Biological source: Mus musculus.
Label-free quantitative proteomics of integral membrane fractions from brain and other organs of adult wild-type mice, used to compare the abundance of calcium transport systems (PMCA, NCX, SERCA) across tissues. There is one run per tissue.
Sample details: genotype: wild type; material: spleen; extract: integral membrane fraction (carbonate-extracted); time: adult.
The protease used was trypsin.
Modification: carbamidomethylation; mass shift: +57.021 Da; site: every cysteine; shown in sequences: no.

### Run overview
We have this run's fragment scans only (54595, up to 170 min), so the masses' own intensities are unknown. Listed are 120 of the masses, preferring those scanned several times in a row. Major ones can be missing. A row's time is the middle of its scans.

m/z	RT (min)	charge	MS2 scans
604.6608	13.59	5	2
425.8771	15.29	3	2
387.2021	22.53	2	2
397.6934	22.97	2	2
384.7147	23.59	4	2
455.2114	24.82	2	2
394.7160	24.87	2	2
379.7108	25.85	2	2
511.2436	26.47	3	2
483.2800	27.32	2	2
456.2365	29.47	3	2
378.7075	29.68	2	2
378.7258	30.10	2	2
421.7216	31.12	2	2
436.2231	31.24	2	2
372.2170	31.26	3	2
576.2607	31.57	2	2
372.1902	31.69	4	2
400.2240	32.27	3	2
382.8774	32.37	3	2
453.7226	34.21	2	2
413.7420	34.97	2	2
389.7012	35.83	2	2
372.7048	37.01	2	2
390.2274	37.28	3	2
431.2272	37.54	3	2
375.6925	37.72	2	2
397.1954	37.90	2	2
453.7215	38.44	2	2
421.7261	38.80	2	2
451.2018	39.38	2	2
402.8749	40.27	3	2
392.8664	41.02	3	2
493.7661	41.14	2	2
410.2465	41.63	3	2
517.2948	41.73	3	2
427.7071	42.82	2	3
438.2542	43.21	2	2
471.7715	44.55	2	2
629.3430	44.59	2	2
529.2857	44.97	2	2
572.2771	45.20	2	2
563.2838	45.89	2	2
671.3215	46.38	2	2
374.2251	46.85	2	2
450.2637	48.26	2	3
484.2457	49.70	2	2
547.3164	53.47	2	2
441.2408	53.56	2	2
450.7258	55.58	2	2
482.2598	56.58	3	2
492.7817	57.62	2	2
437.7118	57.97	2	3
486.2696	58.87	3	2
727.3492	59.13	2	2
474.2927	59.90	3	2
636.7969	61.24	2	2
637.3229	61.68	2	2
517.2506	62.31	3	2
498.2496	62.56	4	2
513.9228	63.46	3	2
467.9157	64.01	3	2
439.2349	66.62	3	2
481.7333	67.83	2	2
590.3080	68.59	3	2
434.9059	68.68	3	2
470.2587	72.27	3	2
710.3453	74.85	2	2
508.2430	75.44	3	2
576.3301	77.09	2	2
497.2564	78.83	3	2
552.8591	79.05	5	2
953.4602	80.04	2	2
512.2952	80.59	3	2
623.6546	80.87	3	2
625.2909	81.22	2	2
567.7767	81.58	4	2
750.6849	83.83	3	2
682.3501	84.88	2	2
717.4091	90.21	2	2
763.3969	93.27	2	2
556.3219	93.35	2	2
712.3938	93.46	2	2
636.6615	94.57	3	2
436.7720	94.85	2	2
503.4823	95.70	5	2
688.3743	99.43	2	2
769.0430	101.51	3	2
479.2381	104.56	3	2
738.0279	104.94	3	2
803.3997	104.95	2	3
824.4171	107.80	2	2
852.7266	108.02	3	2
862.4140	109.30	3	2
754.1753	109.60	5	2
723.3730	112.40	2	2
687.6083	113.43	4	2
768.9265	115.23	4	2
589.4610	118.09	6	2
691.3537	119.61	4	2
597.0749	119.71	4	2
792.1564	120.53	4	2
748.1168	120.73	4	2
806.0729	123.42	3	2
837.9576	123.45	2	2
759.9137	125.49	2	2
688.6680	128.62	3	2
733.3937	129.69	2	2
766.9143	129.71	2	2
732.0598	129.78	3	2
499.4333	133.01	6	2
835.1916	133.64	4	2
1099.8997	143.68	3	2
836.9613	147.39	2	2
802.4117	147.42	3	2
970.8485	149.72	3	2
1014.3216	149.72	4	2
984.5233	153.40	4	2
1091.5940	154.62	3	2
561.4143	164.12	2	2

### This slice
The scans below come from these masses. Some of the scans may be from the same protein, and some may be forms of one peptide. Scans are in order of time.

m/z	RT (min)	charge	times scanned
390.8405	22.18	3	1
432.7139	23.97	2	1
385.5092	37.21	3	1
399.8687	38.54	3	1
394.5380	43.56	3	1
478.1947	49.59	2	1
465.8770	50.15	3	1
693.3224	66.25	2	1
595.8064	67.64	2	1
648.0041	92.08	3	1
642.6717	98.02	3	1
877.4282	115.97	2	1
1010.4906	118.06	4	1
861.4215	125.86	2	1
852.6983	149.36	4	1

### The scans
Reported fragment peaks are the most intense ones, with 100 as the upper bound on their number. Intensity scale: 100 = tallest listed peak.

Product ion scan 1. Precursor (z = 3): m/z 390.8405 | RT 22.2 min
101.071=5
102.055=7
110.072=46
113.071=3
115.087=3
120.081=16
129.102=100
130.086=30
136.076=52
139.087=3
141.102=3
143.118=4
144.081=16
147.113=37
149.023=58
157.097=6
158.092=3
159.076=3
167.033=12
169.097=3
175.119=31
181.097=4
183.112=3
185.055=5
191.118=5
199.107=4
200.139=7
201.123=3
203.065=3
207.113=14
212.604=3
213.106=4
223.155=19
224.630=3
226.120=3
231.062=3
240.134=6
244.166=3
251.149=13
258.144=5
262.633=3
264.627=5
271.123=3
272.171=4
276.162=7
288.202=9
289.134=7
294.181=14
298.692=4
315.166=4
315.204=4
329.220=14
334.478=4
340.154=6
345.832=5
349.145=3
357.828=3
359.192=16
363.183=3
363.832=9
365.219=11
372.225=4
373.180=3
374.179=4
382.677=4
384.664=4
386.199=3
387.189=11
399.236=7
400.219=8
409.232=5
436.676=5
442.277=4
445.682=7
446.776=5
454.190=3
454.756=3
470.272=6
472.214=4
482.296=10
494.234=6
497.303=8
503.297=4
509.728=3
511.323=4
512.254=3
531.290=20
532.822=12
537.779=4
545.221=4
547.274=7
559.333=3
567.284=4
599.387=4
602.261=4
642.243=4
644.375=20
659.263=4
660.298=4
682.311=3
Explained peaks:
mz,ion
147.11,y1+
294.18,y2+
365.22,y3+
183.11,y3++
512.25,y4+
200.14,b2+
315.17,b3+
545.22,b5+
659.26,b6+
129.10,y1-H2O+
130.09,y1-NH3+
642.24,b6-NH3+
120.08,imm. F
Peptide call: AKDDDNM[Oxidation]AFK
Match confidence: firm, 99%
From: Monocarboxylate transporter 10 (Slc16a10, Q3U9N9)

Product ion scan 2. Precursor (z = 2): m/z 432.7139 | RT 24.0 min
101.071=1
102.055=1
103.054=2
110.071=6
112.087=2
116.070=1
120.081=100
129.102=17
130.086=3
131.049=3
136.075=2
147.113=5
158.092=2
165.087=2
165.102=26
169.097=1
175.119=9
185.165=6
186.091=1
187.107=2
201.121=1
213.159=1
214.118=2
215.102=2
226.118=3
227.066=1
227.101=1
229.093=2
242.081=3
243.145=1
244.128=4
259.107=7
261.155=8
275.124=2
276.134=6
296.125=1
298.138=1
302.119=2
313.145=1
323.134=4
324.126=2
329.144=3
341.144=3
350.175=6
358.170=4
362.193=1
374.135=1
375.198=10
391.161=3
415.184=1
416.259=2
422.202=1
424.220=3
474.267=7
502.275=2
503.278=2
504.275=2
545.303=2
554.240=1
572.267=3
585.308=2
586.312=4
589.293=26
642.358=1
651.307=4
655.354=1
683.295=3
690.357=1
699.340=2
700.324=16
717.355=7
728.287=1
Explained peaks:
mz,ion
147.11,y1+
261.16,y2+
375.20,y3+
474.27,y4+
589.29,y5+
717.36,y6+
276.13,b2+
391.16,b3+
129.10,y1-H2O+
130.09,y1-NH3+
243.15,y2-H2O+
244.13,y2-NH3+
358.17,y3-NH3+
572.27,y5-NH3+
699.34,y6-H2O+
700.32,y6-NH3+
350.18,y6-H2O++
259.11,b2-NH3+
374.14,b3-NH3+
187.11,internal DV-CO
214.12,internal VN
215.10,internal DV
229.09,internal NN
329.14,internal DVN
101.07,imm. Q
120.08,imm. F
Peptide call: FQDVNNK
Match confidence: firm, 99%
From: Monocarboxylate transporter 10 (Slc16a10, Q3U9N9)

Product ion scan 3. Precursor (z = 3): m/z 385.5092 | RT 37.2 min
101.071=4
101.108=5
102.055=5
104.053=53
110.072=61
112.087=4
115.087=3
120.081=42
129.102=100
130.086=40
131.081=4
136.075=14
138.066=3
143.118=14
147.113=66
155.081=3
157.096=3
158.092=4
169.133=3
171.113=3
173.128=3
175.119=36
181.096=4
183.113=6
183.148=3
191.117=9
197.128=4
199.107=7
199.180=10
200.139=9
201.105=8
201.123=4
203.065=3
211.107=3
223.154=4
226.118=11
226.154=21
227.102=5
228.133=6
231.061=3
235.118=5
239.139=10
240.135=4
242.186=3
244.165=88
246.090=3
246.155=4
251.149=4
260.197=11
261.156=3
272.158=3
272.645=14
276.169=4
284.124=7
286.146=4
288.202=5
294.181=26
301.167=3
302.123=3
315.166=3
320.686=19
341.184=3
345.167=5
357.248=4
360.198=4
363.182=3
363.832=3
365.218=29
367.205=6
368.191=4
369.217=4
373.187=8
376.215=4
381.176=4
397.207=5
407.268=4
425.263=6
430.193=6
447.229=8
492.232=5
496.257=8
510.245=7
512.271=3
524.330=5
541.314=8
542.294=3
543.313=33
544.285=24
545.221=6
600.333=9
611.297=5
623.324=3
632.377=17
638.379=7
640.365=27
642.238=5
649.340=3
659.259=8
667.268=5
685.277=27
Against scan 1, the neutral mass is about 15.99 Da lighter. Recurring here: scan 1's b2+, b3+, b5+, b6+, y1+, y2+, y3+ and y3++. Shifted by that mass: that scan's y4+ to 496.26.
Explained peaks:
mz,ion
147.11,y1+
294.18,y2+
365.22,y3+
183.11,y3++
496.26,y4+
200.14,b2+
315.17,b3+
430.19,b4+
545.22,b5+
659.26,b6+
129.10,y1-H2O+
130.09,y1-NH3+
276.17,y2-H2O+
642.24,b6-NH3+
101.11,imm. K
104.05,imm. M
120.08,imm. F
Peptide call: AKDDDNMAFK
Match confidence: firm, 99%
From: Monocarboxylate transporter 10 (Slc16a10, Q3U9N9)

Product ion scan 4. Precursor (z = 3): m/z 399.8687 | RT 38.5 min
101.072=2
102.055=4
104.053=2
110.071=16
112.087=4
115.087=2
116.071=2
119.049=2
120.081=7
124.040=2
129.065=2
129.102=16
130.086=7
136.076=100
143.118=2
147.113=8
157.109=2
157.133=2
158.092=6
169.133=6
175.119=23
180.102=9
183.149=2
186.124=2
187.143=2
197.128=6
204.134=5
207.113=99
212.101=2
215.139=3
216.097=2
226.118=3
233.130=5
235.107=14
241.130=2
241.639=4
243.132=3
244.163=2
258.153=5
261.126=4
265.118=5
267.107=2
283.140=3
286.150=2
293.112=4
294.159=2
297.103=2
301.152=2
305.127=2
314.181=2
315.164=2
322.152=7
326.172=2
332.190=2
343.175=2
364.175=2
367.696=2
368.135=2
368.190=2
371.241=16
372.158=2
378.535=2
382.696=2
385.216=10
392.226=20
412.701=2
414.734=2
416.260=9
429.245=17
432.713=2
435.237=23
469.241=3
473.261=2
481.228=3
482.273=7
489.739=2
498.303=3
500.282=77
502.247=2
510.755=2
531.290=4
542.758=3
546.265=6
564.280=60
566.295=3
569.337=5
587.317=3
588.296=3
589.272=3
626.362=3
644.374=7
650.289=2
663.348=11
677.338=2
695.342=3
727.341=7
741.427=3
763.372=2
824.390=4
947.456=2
Explained peaks:
mz,ion
147.11,y1+
204.13,y2+
332.19,y3+
429.25,y4+
695.34,y6+
824.39,y7+
412.70,y7++
469.24,y8++
542.76,y9++
261.13,b2+
129.10,y1-H2O+
130.09,y1-NH3+
186.12,y2-H2O+
314.18,y3-H2O+
315.16,y3-NH3+
677.34,y6-H2O+
510.76,y9-CH4SO++
197.13,b2-CH4SO+
233.13,a2+
378.54,precursor-CH4SO+++
101.07,imm. Q
102.06,imm. E
104.05,imm. M
110.07,imm. H
Peptide call: IM[Oxidation]LEEHPQGK
Match confidence: good, 90%
From: Intercellular adhesion molecule 2 (Icam2, P35330)

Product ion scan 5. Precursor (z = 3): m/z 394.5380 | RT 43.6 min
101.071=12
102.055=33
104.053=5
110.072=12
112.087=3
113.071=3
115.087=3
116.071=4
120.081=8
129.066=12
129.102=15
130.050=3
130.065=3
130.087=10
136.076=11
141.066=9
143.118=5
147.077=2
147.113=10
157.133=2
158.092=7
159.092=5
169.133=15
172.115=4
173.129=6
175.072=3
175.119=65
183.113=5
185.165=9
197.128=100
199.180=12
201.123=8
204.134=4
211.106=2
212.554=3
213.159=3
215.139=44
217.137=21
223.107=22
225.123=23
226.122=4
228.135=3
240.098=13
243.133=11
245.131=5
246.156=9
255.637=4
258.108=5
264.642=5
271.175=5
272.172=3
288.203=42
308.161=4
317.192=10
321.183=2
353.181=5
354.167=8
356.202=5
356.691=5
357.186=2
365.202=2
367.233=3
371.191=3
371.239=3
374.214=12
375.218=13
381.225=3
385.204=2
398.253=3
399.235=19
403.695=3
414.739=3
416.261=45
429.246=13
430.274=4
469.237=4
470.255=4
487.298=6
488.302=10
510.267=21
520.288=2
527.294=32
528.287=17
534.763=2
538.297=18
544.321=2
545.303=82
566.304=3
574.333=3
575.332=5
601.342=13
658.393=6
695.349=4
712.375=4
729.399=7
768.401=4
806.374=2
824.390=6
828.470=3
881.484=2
Against scan 4, the neutral mass is about 15.99 Da lighter. Recurring here: that scan's y1+, y2+, y4+, y6+, y7+ and y8++. Shifted by that mass, divided by the ion's charge: scan 4's b2+ to 245.13, y9++ to 534.76.
Explained peaks:
mz,ion
147.11,y1+
204.13,y2+
429.25,y4+
566.30,y5+
695.35,y6+
824.39,y7+
469.24,y8++
534.76,y9++
245.13,b2+
129.10,y1-H2O+
130.09,y1-NH3+
806.37,y7-H2O+
403.70,y7-H2O++
217.14,a2+
101.07,imm. Q
102.06,imm. E
104.05,imm. M
110.07,imm. H
Peptide call: IMLEEHPQGK
Match confidence: good, 90%
From: Intercellular adhesion molecule 2 (Icam2, P35330)
Another precursor seems to contribute: LLEVQGSRPGK (3+, m/z 395.23): y5+ 544.32, y6+ 601.34, y7+ 729.40, y8+ 828.47

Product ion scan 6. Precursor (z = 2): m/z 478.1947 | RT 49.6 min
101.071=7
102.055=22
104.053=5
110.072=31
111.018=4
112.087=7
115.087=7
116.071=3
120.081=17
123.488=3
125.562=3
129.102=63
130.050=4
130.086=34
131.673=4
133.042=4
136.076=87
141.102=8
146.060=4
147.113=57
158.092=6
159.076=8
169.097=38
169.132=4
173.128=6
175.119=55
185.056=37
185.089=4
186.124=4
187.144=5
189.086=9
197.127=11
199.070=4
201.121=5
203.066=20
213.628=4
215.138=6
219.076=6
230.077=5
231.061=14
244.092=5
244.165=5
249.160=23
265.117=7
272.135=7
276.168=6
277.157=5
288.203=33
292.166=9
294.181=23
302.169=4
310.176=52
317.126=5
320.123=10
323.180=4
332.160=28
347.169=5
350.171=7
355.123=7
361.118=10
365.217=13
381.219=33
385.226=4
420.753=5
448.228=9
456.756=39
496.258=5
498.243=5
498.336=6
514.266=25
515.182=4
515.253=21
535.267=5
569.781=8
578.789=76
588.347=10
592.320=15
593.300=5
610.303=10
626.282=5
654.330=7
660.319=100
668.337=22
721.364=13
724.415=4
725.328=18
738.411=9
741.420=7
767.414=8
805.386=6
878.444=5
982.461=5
Compared with scan 3, this peptide measures about 199.13 Da lighter. Recurring here: that scan's y1+, y2+, y3+ and y4+. Shifted by that mass: scan 3's b4+ to 231.06 (b2+ here).
Explained peaks:
mz,ion
147.11,y1+
294.18,y2+
365.22,y3+
496.26,y4+
610.30,y5+
725.33,y6+
231.06,b2+
129.10,y1-H2O+
130.09,y1-NH3+
276.17,y2-H2O+
277.16,y2-NH3+
203.07,a2+
104.05,imm. M
120.08,imm. F
Peptide call: DDDNMAFK
Match confidence: firm, 99%
From: Monocarboxylate transporter 10 (Slc16a10, Q3U9N9)

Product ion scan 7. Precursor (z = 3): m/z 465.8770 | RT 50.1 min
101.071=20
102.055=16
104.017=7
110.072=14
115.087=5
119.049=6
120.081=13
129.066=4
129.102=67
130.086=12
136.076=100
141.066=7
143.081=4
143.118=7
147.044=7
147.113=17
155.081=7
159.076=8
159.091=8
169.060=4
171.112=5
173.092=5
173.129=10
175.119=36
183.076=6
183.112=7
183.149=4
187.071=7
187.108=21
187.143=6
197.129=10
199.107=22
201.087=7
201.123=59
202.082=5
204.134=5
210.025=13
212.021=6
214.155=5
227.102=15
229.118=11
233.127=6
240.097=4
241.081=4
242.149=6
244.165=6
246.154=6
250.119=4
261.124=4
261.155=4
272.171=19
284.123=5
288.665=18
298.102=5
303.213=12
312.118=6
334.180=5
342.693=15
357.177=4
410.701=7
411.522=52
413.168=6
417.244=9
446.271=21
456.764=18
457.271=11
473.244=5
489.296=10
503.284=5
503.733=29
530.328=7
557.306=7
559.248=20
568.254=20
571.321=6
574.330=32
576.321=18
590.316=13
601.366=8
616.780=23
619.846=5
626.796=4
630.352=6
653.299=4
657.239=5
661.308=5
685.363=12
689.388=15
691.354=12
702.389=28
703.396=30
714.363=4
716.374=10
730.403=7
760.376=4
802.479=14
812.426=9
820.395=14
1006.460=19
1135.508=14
Explained peaks:
mz,ion
175.12,y1+
303.21,y2+
489.30,y3+
576.32,y4+
288.67,y4++
691.35,y5+
820.40,y6+
410.70,y6++
1006.46,y8+
503.73,y8++
1135.51,y9+
568.25,y9++
616.78,y10++
411.52,y10+++
261.12,b2+
559.25,y9-H2O++
233.13,a2+
284.12,internal PEG
413.17,internal PEGE
657.24,internal PEGEED
102.06,imm. E
136.08,imm. Y
159.09,imm. W
Peptide call: YPEGEEDSWKR
Match confidence: firm, 99%
From: Probable C-C chemokine receptor type 3 (Ccr3, P51678)

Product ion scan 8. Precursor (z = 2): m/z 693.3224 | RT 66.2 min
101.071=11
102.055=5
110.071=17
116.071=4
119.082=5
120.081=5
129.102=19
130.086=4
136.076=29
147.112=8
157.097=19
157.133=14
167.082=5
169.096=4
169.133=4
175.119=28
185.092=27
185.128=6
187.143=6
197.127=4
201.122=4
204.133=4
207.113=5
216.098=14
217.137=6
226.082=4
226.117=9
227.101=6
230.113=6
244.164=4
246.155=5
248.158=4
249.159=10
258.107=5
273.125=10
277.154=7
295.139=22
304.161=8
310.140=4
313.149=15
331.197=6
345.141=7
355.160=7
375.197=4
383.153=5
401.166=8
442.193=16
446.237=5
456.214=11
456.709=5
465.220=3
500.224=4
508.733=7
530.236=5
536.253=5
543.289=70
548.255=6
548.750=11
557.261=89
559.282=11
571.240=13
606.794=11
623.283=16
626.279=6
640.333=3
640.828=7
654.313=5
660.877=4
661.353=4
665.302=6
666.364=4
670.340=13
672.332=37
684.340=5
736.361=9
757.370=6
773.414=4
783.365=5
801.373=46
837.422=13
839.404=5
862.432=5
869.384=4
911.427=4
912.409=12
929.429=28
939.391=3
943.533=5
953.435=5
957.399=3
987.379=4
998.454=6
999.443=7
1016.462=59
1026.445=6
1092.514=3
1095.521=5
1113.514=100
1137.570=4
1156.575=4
Explained peaks:
mz,ion
175.12,y1+
304.16,y2+
375.20,y3+
446.24,y4+
543.29,y5+
672.33,y6+
801.37,y7+
929.43,y8+
465.22,y8++
1016.46,y9+
508.73,y9++
1113.51,y10+
557.26,y10++
606.79,y11++
273.13,b2+
654.31,y6-H2O+
783.37,y7-H2O+
911.43,y8-H2O+
912.41,y8-NH3+
456.21,y8-H2O++
456.71,y8-NH3++
998.45,y9-H2O+
999.44,y9-NH3+
500.22,y9-NH3++
1095.52,y10-H2O+
548.26,y10-H2O++
548.75,y10-NH3++
157.10,internal PS-CO
167.08,internal PS-H2O
169.10,internal PA
169.13,internal VP-CO
185.09,internal PS
197.13,internal VP
216.10,internal SQ
227.10,internal EP
230.11,internal QE-CO
258.11,internal QE
295.14,internal PSQ-H2O
313.15,internal PSQ
345.14,internal SQE
442.19,internal PSQE
101.07,imm. Q
102.06,imm. E
Peptide call: [Acetyl]-MVPSQEEPAAER
Match confidence: firm, 99%
From: Monocarboxylate transporter 10 (Slc16a10, Q3U9N9)

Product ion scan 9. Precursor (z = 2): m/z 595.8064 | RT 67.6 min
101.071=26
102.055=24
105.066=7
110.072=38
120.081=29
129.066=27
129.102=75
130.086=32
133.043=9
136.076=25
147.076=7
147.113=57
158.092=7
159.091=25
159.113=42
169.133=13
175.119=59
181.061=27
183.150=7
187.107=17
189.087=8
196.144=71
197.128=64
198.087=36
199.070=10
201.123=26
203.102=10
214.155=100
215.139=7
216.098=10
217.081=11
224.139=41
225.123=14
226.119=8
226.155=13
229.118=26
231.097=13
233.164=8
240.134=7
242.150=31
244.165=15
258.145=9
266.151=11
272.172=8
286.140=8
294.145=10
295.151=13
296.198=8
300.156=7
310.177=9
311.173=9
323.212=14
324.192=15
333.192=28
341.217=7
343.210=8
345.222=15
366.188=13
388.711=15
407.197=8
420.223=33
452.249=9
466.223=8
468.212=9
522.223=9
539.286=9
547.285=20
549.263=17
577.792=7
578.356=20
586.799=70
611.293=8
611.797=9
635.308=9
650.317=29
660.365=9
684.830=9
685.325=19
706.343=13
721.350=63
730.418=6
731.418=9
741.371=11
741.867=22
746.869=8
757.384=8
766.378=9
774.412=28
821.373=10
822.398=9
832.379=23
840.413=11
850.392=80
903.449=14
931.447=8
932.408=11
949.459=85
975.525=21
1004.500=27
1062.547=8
Explained peaks:
mz,ion
147.11,y1+
333.19,y2+
420.22,y3+
549.26,y4+
650.32,y5+
721.35,y6+
850.39,y7+
949.46,y8+
1062.55,y9+
242.15,b2+
341.22,b3+
129.10,y1-H2O+
130.09,y1-NH3+
832.38,y7-H2O+
931.45,y8-H2O+
224.14,b2-H2O+
225.12,b2-NH3+
324.19,b3-NH3+
452.25,b4-H2O+
840.41,b8-H2O+
101.07,a1+
214.16,a2+
586.80,precursor-H2O++
189.09,internal ES-CO
199.07,internal ES-H2O
201.12,internal VE-CO
203.10,internal TE-CO
217.08,internal ES
229.12,internal VE
231.10,internal TE
300.16,internal VEA
102.06,imm. E
159.09,imm. W
Peptide call: QIVEATESWK
Match confidence: firm, 99%
From: Intercellular adhesion molecule 2 (Icam2, P35330)

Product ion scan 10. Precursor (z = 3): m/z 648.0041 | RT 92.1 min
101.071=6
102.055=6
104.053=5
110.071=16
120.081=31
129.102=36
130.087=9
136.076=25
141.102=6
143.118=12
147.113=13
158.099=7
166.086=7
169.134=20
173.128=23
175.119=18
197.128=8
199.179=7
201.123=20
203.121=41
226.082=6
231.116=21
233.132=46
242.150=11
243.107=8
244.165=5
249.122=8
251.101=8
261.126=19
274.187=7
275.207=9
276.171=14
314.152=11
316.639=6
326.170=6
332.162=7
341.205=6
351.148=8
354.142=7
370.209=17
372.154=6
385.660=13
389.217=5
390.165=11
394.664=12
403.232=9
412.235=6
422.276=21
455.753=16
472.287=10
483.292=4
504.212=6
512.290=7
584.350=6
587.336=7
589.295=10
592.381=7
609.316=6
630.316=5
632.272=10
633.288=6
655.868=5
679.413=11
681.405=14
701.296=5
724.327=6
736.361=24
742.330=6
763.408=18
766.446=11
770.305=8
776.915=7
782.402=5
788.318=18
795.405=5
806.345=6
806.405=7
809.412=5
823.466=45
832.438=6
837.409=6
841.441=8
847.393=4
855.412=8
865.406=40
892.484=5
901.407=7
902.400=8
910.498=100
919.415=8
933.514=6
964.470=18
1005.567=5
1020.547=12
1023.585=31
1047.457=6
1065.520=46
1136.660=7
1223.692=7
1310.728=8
Explained peaks:
mz,ion
147.11,y1+
275.21,y2+
422.28,y3+
592.38,y5+
679.41,y6+
766.45,y7+
823.47,y8+
412.24,y8++
910.50,y9+
455.75,y9++
1023.59,y10+
512.29,y10++
1136.66,y11+
1223.69,y12+
1310.73,y13+
655.87,y13++
776.92,y15++
841.44,y16++
261.13,b2+
390.17,b3+
504.21,b4+
632.27,b5+
919.42,b8+
129.10,y1-H2O+
130.09,y1-NH3+
403.23,y8-H2O++
892.48,y9-H2O+
1005.57,y10-H2O+
832.44,y16-H2O++
197.13,b2-CH4SO+
326.17,b3-CH4SO+
701.30,b6-H2O+
788.32,b7-H2O+
901.41,b8-H2O+
902.40,b8-NH3+
233.13,a2+
173.13,internal SL-CO
201.12,internal SL
243.11,internal NQ
276.17,internal FK
354.14,internal ENQ-H2O
372.15,internal ENQ
101.07,imm. Q
102.06,imm. E
104.05,imm. M
120.08,imm. F
Peptide call: M[Oxidation]LENQSSLLSGSSGIFKK
Match confidence: firm, 99%
From: Monocarboxylate transporter 10 (Slc16a10, Q3U9N9)
Another precursor seems to contribute: MVTVEFADEVR (2+, m/z 648.32): y1+ 175.12, b2+ 231.12, y2+ 274.19, b3+ 332.16, y5+ 589.30, y6+ 736.36, y7+ 865.41, y8+ 964.47, y9+ 1065.52

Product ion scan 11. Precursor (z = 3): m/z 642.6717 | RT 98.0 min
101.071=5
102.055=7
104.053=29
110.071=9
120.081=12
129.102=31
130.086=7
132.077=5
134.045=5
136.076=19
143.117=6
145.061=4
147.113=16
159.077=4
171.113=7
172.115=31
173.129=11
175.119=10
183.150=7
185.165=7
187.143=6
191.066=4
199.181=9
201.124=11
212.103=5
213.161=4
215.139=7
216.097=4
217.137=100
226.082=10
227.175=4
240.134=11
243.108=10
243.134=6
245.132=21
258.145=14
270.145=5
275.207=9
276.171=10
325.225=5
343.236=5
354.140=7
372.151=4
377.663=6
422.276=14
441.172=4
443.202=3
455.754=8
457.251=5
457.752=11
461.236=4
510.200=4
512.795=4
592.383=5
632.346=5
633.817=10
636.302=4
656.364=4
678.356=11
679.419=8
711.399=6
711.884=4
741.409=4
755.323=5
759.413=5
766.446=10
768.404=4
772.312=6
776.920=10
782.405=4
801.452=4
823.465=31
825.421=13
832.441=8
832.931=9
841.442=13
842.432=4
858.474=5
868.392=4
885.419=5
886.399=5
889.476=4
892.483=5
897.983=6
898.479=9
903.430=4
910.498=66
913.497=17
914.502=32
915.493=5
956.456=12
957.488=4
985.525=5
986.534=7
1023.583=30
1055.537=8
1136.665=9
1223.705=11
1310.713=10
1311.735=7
Against scan 10, the neutral mass is about 16.00 Da lighter. Shared peaks include that scan's y8+, y9+, y9++, y10+, y11+, y12+, y15++ and y16++. Shifted by that mass: scan 10's b2+ to 245.13, b8+ to 903.43.
Explained peaks:
mz,ion
147.11,y1+
275.21,y2+
422.28,y3+
592.38,y5+
679.42,y6+
766.45,y7+
823.47,y8+
910.50,y9+
455.75,y9++
1023.58,y10+
1136.67,y11+
1223.71,y12+
776.92,y15++
841.44,y16++
897.98,y17++
245.13,b2+
903.43,b8+
129.10,y1-H2O+
130.09,y1-NH3+
892.48,y9-H2O+
768.40,y15-NH3++
832.44,y16-H2O++
832.93,y16-NH3++
889.48,y17-NH3++
885.42,b8-H2O+
886.40,b8-NH3+
217.14,a2+
143.12,internal GI-CO
145.06,internal SG
171.11,internal GI
173.13,internal SL-CO
199.18,internal LL-CO
201.12,internal SL
215.14,internal LE-CO
216.10,internal QS
227.18,internal LL
240.13,internal LSG-H2O
243.11,internal NQ
243.13,internal LE
258.15,internal LSG
276.17,internal FK
354.14,internal ENQ-H2O
372.15,internal ENQ
101.07,imm. Q
102.06,imm. E
104.05,imm. M
120.08,imm. F
898.48,y17++ 13C
Peptide call: MLENQSSLLSGSSGIFKK
Match confidence: firm, 99%
From: Monocarboxylate transporter 10 (Slc16a10, Q3U9N9)

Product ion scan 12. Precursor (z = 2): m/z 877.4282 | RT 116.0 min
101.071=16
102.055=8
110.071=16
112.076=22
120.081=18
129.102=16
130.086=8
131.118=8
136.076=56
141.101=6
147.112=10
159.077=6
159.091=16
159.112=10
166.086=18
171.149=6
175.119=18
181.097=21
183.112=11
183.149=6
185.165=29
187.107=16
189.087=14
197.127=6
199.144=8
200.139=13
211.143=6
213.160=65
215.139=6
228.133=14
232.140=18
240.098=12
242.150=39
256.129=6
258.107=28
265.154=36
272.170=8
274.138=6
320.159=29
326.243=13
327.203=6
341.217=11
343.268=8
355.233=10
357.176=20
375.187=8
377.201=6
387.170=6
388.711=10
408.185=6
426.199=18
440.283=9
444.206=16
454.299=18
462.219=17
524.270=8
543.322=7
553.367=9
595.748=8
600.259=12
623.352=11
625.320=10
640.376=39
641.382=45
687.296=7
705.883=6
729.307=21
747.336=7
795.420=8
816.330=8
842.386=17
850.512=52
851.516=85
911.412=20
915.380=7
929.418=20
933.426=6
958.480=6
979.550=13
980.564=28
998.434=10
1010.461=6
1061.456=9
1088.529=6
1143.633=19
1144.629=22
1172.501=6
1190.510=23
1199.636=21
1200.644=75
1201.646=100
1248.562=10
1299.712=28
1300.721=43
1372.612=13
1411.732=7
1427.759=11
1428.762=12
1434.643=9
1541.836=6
Explained peaks:
mz,ion
166.09,y1+
265.15,y2+
189.09,b2+
375.19,b4+
462.22,b5+
1190.51,b12+
258.11,b3-H2O+
357.18,b4-H2O+
444.21,b5-H2O+
1172.50,b12-H2O+
1372.61,b14-H2O+
101.07,imm. Q
102.06,imm. E
120.08,imm. F
Peptide call: TSSVSPSTGEQEISVVF
Match confidence: good, 90%
From: Probable C-C chemokine receptor type 3 (Ccr3, P51678)
Another precursor seems to contribute: VLIQVGYEPLPPTIGR (2+, m/z 876.51): y1+ 175.12, b2+ 213.16, y2+ 232.14, b3+ 326.24, b4+ 454.30, y5+ 543.32, b5+ 553.37, y6+ 640.38, y8+ 850.51, y9+ 979.55, y11+ 1199.64

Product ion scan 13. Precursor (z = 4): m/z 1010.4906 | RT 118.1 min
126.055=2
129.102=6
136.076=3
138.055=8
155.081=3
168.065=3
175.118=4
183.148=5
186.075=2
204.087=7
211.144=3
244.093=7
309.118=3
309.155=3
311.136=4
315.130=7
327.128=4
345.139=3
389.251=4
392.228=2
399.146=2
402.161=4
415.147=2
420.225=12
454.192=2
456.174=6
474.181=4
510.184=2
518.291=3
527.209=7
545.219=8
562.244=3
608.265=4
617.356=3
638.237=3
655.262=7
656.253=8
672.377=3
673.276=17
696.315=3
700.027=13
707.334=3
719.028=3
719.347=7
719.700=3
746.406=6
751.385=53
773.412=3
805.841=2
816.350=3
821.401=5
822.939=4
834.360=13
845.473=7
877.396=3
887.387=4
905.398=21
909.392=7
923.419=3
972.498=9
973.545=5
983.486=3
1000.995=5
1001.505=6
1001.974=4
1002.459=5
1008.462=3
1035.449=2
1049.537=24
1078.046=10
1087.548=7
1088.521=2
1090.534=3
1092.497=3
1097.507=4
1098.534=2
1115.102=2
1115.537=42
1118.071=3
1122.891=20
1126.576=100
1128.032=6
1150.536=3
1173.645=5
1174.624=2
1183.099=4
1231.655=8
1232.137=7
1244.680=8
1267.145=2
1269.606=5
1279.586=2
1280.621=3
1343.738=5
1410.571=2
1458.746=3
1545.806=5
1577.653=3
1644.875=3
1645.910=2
Explained peaks:
mz,ion
175.12,y1+
389.25,y3+
518.29,y4+
617.36,y5+
746.41,y6+
845.47,y7+
1173.65,y10+
1244.68,y11+
1343.74,y12+
672.38,y12++
1545.81,y14+
773.41,y14++
1644.88,y15+
822.94,y15++
972.50,y18++
1001.00,y19++
1049.54,y20++
700.03,y20+++
1078.05,y21++
719.03,y21+++
1126.58,y22++
751.39,y22+++
1183.10,y23++
1231.66,y24++
1267.15,y25++
1090.53,y33+++
1122.89,y34+++
345.14,b3+
474.18,b4+
545.22,b5+
673.28,b6+
1092.50,b11+
1577.65,b16+
1118.07,y22-NH3++
327.13,b3-H2O+
456.17,b4-H2O+
527.21,b5-H2O+
655.26,b6-H2O+
656.25,b6-NH3+
155.08,internal PG
183.15,internal PL-CO
211.14,internal PL
244.09,internal NE
309.16,internal PGPG
315.13,internal NEA
415.15,internal PSDD
420.23,internal PPGPA
454.19,internal PGPSD
Peptide call: ETNEAQPPGPAPSDDAPLPGPGPSDVSDVAAEKVEVELTR
Match confidence: firm, 99%
From: Monocarboxylate transporter 10 (Slc16a10, Q3U9N9)

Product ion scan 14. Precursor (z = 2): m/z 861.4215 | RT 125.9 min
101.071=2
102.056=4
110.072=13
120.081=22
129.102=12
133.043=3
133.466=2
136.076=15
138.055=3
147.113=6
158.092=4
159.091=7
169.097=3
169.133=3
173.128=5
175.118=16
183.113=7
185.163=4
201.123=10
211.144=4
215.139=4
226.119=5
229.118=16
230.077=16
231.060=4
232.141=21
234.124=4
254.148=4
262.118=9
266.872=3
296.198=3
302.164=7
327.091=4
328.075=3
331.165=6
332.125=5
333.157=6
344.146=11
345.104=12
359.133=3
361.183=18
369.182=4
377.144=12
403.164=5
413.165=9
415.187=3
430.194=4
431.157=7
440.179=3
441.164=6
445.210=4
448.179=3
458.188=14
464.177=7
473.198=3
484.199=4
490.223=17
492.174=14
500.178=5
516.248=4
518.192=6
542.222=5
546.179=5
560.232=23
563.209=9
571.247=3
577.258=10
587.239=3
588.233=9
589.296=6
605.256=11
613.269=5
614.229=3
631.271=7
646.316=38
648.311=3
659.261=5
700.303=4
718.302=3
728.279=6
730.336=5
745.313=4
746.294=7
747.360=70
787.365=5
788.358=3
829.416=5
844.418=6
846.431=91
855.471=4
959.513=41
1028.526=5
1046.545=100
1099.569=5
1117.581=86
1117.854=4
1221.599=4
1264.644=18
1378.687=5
Explained peaks:
mz,ion
175.12,y1+
232.14,y2+
361.18,y3+
490.22,y4+
589.30,y5+
646.32,y6+
747.36,y7+
846.43,y8+
959.51,y9+
1046.55,y10+
1117.58,y11+
1264.64,y12+
1378.69,y13+
229.12,b2+
344.15,b3+
458.19,b4+
605.26,b5+
158.09,y1-NH3+
473.20,y4-NH3+
730.34,y7-NH3+
1028.53,y10-H2O+
1099.57,y11-H2O+
440.18,b4-H2O+
441.16,b4-NH3+
587.24,b5-H2O+
588.23,b5-NH3+
659.26,b6-NH3+
745.31,b7-H2O+
746.29,b7-NH3+
201.12,a2+
430.19,a4+
577.26,a5+
230.08,internal DN
231.06,internal DD
234.12,internal NF-CO
262.12,internal NF
333.16,internal NFA
345.10,internal DDN
377.14,internal DNF
448.18,internal DNFA
492.17,internal DDNF
102.06,imm. E
120.08,imm. F
Peptide call: LDDNFASIVTGVEEGR
Match confidence: firm, 99%
From: Sodium/potassium-transporting ATPase subunit alpha-2 (Atp1a2, Q6PIE5) (or a close relative)

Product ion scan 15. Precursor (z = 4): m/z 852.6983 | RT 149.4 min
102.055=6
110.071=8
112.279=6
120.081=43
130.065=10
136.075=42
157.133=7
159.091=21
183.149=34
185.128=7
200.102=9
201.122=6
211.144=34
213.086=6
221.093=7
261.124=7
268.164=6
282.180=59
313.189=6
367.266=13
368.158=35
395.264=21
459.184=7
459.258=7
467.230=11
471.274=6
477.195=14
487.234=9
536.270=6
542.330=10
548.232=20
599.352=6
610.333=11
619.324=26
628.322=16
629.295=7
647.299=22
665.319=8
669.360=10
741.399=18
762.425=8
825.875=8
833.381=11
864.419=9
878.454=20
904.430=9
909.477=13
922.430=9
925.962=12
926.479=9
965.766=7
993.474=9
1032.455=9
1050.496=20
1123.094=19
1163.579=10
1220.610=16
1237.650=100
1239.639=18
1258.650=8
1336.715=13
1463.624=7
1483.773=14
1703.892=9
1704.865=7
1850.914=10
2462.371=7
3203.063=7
Explained peaks:
mz,ion
628.32,y5+
741.40,y6+
878.45,y7+
1237.65,y10+
619.32,y10++
1336.72,y11+
1483.77,y12+
1703.89,y14+
1850.91,y15+
925.96,y15++
1123.09,y19++
665.32,b6+
922.43,b8+
993.47,b9+
1050.50,b10+
1163.58,b11+
1220.61,y10-NH3+
213.09,b2-H2O+
477.20,b4-H2O+
548.23,b5-H2O+
647.30,b6-H2O+
833.38,b7-H2O+
904.43,b8-H2O+
102.06,a1+
157.13,internal LA-CO
183.15,internal IP-CO
185.13,internal LA
200.10,internal AAG
211.14,internal IP
221.09,internal GY
261.12,internal PY
268.16,internal GIP
282.18,internal PLA
313.19,internal AAGI
368.16,internal FGY
395.26,internal IPLA
459.26,internal VPYV
467.23,internal GYFV
542.33,internal PLALF
599.35,internal PLALFG
610.33,internal PYVHL
110.07,imm. H
120.08,imm. F
136.08,imm. Y
159.09,imm. W
Peptide call: ETTYAVWAAGIPLALFGYFVPYVHLMNHVK
Match confidence: good, 90%
From: Monocarboxylate transporter 10 (Slc16a10, Q3U9N9)

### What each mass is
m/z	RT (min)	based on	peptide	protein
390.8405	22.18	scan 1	AKDDDNM[Oxidation]AFK	Slc16a10
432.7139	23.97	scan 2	FQDVNNK	Slc16a10
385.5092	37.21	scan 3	AKDDDNMAFK	Slc16a10
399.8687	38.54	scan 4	IM[Oxidation]LEEHPQGK	Icam2
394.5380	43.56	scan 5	IMLEEHPQGK	Icam2
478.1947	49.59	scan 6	DDDNMAFK	Slc16a10
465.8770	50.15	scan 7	YPEGEEDSWKR	Ccr3
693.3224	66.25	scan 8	[Acetyl]-MVPSQEEPAAER	Slc16a10
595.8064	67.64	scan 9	QIVEATESWK	Icam2
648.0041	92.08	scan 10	M[Oxidation]LENQSSLLSGSSGIFKK	Slc16a10
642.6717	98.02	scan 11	MLENQSSLLSGSSGIFKK	Slc16a10
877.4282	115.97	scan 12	TSSVSPSTGEQEISVVF	Ccr3
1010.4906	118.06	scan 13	ETNEAQPPGPAPSDDAPLPGPGPSDVSDVAAEKVEVELTR	Slc16a10
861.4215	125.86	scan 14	LDDNFASIVTGVEEGR	Atp1a2 (or a close relative)
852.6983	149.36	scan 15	ETTYAVWAAGIPLALFGYFVPYVHLMNHVK	Slc16a10

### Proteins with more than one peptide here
- Scans 1, 2, 3, 6, 8, 10, 11, 13 and 15: 7 peptides of Monocarboxylate transporter 10 (Slc16a10, Q3U9N9). These scans cover residues 1-52, 101-110, 287-316, 319-325 and 489-506 of its 512 residues.
- Scans 4, 5 and 9: 2 peptides of Intercellular adhesion molecule 2 (Icam2, P35330). These scans cover residues 34-43 and 65-74 of its 277 residues.
- Scans 7 and 12: 2 peptides of Probable C-C chemokine receptor type 3 (Ccr3, P51678). These scans cover residues 191-201 and 343-359 of its 359 residues.